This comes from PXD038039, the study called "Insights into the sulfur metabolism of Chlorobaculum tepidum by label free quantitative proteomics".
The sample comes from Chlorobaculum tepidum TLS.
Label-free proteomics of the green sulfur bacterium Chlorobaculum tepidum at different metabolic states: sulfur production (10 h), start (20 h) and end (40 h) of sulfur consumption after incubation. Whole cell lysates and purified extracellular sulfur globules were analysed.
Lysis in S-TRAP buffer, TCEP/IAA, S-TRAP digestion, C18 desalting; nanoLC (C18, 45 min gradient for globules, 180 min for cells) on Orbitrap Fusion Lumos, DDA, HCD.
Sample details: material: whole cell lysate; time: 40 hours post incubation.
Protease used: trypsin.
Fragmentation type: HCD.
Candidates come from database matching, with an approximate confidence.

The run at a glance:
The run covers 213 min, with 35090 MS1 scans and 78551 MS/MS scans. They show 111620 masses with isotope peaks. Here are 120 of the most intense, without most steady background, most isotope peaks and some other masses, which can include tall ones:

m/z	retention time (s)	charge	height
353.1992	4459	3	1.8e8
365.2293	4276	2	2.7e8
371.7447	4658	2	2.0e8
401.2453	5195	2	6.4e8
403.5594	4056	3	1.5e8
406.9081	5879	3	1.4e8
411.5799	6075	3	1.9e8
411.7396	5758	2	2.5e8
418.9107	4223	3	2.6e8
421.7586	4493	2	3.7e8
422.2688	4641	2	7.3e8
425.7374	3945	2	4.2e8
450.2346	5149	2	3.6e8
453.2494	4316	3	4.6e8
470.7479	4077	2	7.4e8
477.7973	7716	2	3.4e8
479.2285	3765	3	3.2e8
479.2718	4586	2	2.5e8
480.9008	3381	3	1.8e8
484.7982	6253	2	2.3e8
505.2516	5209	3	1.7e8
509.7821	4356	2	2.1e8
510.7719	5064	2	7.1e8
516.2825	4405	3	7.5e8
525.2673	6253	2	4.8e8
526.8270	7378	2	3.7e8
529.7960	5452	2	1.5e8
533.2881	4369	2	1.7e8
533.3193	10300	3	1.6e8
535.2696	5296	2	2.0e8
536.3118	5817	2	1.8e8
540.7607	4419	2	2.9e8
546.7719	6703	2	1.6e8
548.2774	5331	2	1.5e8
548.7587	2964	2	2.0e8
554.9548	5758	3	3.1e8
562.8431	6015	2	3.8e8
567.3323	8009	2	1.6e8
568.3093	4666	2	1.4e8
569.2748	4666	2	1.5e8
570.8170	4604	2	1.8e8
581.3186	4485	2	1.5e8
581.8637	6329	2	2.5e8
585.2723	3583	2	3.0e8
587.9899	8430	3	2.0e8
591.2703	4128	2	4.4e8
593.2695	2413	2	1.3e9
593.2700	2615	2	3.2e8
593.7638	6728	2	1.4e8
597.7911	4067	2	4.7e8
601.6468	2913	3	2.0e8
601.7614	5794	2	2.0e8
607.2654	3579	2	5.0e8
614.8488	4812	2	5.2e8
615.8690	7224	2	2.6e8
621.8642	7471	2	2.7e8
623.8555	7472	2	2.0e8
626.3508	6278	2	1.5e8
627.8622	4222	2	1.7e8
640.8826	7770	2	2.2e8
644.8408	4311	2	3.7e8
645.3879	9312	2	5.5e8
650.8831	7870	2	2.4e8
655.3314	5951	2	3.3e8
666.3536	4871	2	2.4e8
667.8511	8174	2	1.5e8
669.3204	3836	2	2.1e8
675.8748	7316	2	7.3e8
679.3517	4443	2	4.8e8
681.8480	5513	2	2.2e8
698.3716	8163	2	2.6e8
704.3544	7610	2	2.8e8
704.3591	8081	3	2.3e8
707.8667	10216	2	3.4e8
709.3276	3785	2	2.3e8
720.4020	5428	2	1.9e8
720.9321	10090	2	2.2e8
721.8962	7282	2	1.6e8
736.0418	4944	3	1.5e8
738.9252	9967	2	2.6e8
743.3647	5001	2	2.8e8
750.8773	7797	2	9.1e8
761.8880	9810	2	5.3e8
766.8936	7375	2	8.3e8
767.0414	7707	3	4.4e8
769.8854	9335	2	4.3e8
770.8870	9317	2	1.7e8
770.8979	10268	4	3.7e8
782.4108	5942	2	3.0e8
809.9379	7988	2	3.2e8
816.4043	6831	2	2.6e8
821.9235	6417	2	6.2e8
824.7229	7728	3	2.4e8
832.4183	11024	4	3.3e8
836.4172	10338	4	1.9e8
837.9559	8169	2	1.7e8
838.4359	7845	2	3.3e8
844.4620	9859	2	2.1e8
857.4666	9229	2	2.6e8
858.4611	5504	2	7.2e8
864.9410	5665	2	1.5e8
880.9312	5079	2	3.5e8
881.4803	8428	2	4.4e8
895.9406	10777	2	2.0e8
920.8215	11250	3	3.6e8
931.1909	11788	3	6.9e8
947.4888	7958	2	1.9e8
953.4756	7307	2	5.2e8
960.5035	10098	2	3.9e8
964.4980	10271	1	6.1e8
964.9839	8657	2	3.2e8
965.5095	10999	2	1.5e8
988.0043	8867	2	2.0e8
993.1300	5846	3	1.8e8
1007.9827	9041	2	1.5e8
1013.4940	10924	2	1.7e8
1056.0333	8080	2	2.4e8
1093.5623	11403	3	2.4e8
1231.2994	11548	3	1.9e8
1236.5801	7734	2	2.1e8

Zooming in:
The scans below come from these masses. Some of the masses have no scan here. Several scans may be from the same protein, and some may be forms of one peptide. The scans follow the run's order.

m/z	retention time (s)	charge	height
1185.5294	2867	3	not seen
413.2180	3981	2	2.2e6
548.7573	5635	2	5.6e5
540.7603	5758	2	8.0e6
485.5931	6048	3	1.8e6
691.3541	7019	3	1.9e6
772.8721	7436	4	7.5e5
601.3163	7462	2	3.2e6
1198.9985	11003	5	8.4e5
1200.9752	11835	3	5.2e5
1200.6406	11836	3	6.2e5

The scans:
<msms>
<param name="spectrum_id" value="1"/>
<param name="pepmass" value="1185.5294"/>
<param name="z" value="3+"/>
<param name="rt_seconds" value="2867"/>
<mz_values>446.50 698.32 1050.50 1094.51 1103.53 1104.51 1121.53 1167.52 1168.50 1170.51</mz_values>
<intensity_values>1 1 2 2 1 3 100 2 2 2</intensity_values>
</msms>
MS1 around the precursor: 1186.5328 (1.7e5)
Assignments: none
Top hit: not identified

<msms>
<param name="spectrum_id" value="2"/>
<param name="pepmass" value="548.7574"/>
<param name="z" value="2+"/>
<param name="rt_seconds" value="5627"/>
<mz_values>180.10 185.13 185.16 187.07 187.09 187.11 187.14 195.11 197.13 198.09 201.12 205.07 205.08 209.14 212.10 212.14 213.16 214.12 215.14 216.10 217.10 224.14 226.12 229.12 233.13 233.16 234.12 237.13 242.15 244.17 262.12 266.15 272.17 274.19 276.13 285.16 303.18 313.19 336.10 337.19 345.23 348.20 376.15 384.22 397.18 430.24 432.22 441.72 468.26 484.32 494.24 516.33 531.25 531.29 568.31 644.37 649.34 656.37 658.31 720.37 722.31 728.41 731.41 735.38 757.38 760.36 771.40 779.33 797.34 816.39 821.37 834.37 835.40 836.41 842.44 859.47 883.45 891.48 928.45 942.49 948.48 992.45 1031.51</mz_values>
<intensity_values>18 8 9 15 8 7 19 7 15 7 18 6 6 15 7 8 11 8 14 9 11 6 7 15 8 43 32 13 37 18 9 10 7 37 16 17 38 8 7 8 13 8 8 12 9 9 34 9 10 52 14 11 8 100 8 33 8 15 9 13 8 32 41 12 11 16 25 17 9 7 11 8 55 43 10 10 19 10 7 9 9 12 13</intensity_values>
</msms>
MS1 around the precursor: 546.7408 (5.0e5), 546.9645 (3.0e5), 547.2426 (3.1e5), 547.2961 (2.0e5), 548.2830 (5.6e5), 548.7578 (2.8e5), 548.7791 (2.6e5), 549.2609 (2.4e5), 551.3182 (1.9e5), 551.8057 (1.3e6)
Assignments: 274.19 y2 +VR, 345.23 y3 +A, 722.31 y6 +DM(ox)D, 821.37 y7 +V, 276.13 b2 +FQ, 658.31 y6-CH4SO, 757.38 y7-CH4SO
Top hit: FQVDM(ox)DAVR 55% / NFDALM(ox)DVR 15%
The fragments do not clearly separate these candidates.
Protein: Uncharacterized protein (CT0272, Q8KFQ0), if the peptide is right

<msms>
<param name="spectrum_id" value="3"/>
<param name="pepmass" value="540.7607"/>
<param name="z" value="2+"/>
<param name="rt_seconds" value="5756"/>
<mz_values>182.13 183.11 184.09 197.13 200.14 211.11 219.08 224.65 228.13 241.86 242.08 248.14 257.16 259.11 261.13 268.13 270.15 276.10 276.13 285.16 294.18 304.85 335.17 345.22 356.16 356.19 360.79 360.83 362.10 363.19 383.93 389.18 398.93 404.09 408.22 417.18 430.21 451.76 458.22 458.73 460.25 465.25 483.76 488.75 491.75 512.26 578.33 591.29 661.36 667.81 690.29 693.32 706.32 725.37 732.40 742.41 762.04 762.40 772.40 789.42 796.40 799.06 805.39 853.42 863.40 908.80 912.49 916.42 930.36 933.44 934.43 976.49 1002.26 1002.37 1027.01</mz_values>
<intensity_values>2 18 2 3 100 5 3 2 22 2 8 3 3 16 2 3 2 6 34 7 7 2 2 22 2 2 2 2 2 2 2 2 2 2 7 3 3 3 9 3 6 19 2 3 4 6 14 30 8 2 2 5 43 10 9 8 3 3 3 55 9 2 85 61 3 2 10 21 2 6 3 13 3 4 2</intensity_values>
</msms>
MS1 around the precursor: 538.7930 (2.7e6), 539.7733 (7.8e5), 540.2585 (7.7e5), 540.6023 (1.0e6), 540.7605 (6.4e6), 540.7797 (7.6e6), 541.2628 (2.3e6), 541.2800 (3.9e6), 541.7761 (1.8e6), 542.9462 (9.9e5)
Assignments: 345.22 y3 +AVR, 460.25 y4 +D, 591.29 y5 +M, 706.32 y6 +D, 805.39 y7 +V, 933.44 y8 +Q, 276.13 b2 +FQ, 257.16 y2-NH3, 916.42 y8-NH3, 458.22 y8-H2O++, 259.11 b2-NH3, 248.14 a2, 362.10 DMD internal, 417.18 MDAV internal
Top hit: FQVDMDAVR 99%
Protein: Uncharacterized protein (CT0272, Q8KFQ0)
Apparently also in the isolation window: NLGAM(ox)LGNFK [z=2] - 228.13 b2, 285.16 b3, 294.18 y2, 356.19 b4, 408.22 y3, 465.25 y4, 578.33 y5, 725.37 y6, 796.40 y7, 853.42 y8

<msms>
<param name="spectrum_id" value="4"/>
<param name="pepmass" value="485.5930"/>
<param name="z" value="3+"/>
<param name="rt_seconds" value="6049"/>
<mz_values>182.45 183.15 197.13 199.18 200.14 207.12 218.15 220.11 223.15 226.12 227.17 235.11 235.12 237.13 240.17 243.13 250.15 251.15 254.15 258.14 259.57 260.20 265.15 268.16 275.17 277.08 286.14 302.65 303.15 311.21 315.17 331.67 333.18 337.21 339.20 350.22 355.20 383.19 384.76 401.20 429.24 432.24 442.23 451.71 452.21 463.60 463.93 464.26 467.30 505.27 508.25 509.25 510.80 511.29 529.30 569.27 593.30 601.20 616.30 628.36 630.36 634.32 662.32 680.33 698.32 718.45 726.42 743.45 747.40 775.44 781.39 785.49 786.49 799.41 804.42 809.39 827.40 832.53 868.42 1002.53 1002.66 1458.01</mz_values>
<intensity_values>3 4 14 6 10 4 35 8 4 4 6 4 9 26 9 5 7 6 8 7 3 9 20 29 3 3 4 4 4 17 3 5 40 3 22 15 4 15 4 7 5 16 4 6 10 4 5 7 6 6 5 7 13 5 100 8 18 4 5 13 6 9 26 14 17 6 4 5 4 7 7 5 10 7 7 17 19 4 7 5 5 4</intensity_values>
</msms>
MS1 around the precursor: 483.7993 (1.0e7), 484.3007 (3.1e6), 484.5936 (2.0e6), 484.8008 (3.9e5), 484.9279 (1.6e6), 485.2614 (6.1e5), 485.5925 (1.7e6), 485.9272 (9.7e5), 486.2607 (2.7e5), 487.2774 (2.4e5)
Assignments: 333.18 y3 +GEK, 432.24 y4 +V, 529.30 y5 +P, 265.15 y5++, 628.36 y6 +V, 775.44 y7 +F, 237.13 b2 +VH, 350.22 b3 +L, 464.26 b4 +N, 593.30 b5 +E, 680.33 b6 +S, 827.40 b7 +F, 258.14 y2-H2O, 315.17 y3-H2O, 662.32 b6-H2O, 331.67 b6-H2O++, 809.39 b7-H2O, 799.41 a7, 197.13 VP internal, 223.15 HL-CO internal, 235.11 SF internal, 251.15 HL internal, 254.15 PVG internal, 286.14 VGE internal, 383.19 PVGE internal
Top hit: VHLNESFVPVGEK 99%
Protein: tRNA (guanosine(18)-2'-O)-methyltransferase (spoU, Q8KE14)

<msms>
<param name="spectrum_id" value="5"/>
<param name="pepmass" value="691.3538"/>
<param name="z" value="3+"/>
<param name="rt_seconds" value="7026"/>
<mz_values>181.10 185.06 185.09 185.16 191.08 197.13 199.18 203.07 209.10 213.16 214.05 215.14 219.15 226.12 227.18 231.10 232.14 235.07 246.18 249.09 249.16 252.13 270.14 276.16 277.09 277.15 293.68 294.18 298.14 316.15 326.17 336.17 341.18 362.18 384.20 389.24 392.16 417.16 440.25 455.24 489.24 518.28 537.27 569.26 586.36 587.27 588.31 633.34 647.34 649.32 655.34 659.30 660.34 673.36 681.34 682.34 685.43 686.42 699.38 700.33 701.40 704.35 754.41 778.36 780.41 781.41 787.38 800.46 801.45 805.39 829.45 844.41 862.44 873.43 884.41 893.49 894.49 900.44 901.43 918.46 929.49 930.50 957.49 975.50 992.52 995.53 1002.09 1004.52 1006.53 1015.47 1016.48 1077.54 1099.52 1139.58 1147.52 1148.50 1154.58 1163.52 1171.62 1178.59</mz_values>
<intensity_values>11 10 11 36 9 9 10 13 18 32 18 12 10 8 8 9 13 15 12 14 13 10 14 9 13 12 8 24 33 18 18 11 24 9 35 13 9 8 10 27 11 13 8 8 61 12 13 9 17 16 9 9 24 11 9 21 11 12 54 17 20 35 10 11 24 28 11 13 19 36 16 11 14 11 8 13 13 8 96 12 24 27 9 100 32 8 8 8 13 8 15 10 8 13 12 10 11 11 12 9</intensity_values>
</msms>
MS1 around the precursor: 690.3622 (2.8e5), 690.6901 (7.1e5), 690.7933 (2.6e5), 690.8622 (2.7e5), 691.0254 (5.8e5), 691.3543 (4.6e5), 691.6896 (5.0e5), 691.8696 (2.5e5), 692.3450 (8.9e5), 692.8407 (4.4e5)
Assignments: 276.16 y2 +EK, 389.24 y3 +L, 518.28 y4 +E, 704.35 y6 +GE, 805.39 y7 +T, 975.50 y9 +GL, 1171.62 y11 +PV, 203.07 b2 +DS, 316.15 b3 +L, 787.38 b7, 901.43 b8 +N, 1154.58 b11 +PVG, 957.49 y9-H2O, 185.06 b2-H2O, 298.14 b3-H2O, 873.43 a8, 417.16 TGEE internal
Top hit: DSLIDKDNPVGLTGEELEK 99%
Protein: Uncharacterized protein (CT0272, Q8KFQ0)
Apparently also in the isolation window: FVHAPEVITM(ox)EDVPATAVK [z=3] - 246.18 y2, 384.20 b3, 455.24 b4, 586.36 y6, 681.34 b6, 685.43 y7, 780.41 b7, 800.46 y8, 893.49 b8, 929.49 y9

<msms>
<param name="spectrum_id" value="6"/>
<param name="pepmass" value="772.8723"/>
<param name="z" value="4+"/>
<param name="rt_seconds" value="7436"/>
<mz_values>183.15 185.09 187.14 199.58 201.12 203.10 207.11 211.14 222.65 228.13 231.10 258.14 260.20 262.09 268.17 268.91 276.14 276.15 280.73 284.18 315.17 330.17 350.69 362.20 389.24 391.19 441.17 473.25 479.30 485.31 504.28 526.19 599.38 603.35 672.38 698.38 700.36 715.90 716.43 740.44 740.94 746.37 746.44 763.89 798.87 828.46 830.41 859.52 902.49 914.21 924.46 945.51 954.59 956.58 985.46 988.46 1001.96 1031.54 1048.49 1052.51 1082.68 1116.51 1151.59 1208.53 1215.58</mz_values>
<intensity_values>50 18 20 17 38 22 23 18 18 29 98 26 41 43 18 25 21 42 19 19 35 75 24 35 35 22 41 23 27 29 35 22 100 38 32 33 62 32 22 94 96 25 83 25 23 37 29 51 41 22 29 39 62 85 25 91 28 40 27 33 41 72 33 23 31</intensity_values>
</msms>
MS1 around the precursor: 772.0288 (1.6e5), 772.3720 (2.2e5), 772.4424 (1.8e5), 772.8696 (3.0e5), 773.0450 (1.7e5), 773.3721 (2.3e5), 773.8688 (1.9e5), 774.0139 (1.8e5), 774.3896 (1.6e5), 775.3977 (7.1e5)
Assignments: none
Top hit: no reliable match

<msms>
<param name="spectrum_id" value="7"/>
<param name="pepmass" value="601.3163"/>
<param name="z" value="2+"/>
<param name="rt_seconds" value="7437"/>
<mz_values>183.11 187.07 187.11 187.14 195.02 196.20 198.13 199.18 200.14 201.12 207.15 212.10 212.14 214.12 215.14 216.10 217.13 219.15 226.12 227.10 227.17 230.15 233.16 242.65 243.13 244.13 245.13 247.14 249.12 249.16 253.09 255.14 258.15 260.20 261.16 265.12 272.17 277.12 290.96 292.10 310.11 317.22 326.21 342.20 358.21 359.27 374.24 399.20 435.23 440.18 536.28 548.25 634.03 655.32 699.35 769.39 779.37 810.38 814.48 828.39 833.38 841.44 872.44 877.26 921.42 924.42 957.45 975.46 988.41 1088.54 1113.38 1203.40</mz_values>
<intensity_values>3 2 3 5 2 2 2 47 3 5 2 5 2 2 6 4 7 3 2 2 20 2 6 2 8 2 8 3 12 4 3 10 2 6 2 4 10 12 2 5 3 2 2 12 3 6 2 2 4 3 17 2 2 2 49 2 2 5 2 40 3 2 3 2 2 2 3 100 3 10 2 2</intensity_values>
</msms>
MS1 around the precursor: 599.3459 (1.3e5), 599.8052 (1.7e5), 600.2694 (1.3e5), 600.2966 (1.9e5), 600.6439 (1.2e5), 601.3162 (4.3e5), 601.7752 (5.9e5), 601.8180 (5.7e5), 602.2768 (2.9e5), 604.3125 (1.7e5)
Assignments: 272.17 y2 +PR, 435.23 y3 +Y, 536.28 y4 +T, 699.35 y5 +Y, 828.39 y6 +E, 975.46 y7 +F, 1088.54 y8 +L, 227.17 b2 +LL, 374.24 b3 +F, 255.14 y2-NH3, 810.38 y6-H2O, 957.45 y7-H2O, 199.18 a2, 233.16 LF-CO internal, 249.12 FE-CO internal, 261.16 LF internal, 265.12 YT internal, 277.12 FE internal, 440.18 FEY internal
Top hit: LLFEYTYPR 99%
Protein: tRNA (guanosine(18)-2'-O)-methyltransferase (spoU, Q8KE14)

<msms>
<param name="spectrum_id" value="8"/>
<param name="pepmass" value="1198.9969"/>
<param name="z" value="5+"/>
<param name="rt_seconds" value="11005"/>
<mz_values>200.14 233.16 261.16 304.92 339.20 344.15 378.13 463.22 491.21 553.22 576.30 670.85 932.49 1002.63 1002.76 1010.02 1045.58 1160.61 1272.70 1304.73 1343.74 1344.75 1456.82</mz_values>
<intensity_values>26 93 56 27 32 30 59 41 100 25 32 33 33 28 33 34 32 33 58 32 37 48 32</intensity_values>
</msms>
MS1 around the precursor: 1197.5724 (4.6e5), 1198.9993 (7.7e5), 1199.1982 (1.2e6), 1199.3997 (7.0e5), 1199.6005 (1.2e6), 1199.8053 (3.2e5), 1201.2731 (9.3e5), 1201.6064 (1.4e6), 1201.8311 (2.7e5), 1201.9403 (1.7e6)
Assignments: none
Top hit: unassigned

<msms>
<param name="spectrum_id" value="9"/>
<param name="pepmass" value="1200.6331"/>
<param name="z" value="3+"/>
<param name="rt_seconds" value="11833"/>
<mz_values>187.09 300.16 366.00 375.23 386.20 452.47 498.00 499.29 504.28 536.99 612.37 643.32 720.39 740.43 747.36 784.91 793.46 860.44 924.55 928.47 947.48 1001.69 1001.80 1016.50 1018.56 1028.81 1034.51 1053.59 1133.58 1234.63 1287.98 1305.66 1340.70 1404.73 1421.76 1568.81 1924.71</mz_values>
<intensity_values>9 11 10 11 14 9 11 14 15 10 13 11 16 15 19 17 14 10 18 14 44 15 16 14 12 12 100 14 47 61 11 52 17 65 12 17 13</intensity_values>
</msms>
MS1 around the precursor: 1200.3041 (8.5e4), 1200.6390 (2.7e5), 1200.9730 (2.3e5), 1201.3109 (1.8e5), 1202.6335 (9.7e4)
Assignments: 375.23 y3 +SLR, 504.28 y4 +E, 747.36 y6 +NE, 860.44 y7 +L, 947.48 y8 +S, 1034.51 y9 +S, 1133.58 y10 +V, 1234.63 y11 +T, 1305.66 y12 +A, 1404.73 y13 +V, 386.20 b5, 499.29 b6 +I, 612.37 b7 +L, 740.43 b8 +Q, 924.55 b10 +AL, 1053.59 b11 +E, 1340.70 b14 +SEA, 1568.81 b16 +VE, 1016.50 y9-H2O, 793.46 b9-H2O, 1421.76 b15-H2O, 300.16 EAV internal
Top hit: GIGSAILQALESEAVELGIETIVATVSSLNEESLR isolated at M+1 90%
Protein: Acetyltransferase GNAT family (CT1268, Q8KCY9)

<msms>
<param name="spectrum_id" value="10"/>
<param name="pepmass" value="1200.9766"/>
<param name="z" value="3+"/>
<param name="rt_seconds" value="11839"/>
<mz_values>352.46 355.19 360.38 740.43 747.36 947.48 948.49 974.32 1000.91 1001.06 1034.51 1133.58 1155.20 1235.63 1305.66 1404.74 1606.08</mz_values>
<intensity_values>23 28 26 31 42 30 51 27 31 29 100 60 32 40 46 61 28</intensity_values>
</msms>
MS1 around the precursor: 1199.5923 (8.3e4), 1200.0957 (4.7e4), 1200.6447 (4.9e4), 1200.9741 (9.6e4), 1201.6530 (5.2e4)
Assignments: 747.36 y6, 947.48 y8 +SL, 1034.51 y9 +S, 1133.58 y10 +V, 1305.66 y12 +AT, 1404.74 y13 +V, 740.43 b8, 948.49 y8 M+1
Top hit: GIGSAILQALESEAVELGIETIVATVSSLNEESLR isolated at M+2 60%
Protein: Acetyltransferase GNAT family (CT1268, Q8KCY9), if the peptide is right

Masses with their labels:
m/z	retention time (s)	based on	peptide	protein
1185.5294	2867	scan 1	unknown	-
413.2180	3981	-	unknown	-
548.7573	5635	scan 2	FQVDM(ox)DAVR (uncertain)	Uncharacterized protein (Q8KFQ0), if the peptide is right
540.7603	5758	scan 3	FQVDMDAVR	Uncharacterized protein (Q8KFQ0)
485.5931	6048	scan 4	VHLNESFVPVGEK	spoU
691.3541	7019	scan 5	DSLIDKDNPVGLTGEELEK	Uncharacterized protein (Q8KFQ0)
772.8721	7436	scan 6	unknown	-
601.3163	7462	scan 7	LLFEYTYPR	spoU
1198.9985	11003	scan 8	unknown	-
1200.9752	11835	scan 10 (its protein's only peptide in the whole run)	GIGSAILQALESEAVELGIETIVATVSSLNEESLR isolated at M+2 (uncertain)	Acetyltransferase GNAT family (Q8KCY9), if the peptide is right (rests on one peptide)
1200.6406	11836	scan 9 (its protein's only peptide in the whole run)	GIGSAILQALESEAVELGIETIVATVSSLNEESLR isolated at M+1	Acetyltransferase GNAT family (Q8KCY9) (rests on one peptide)

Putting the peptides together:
- Scans 3 and 5: 2 peptides of Uncharacterized protein (CT0272, Q8KFQ0). These scans cover residues 44-62 and 90-98 of its 118 residues. Scan 2 may belong here too.
- Scans 4 and 7: 2 peptides of tRNA (guanosine(18)-2'-O)-methyltransferase (spoU, Q8KE14). These scans cover residues 87-99 and 198-206 of its 229 residues.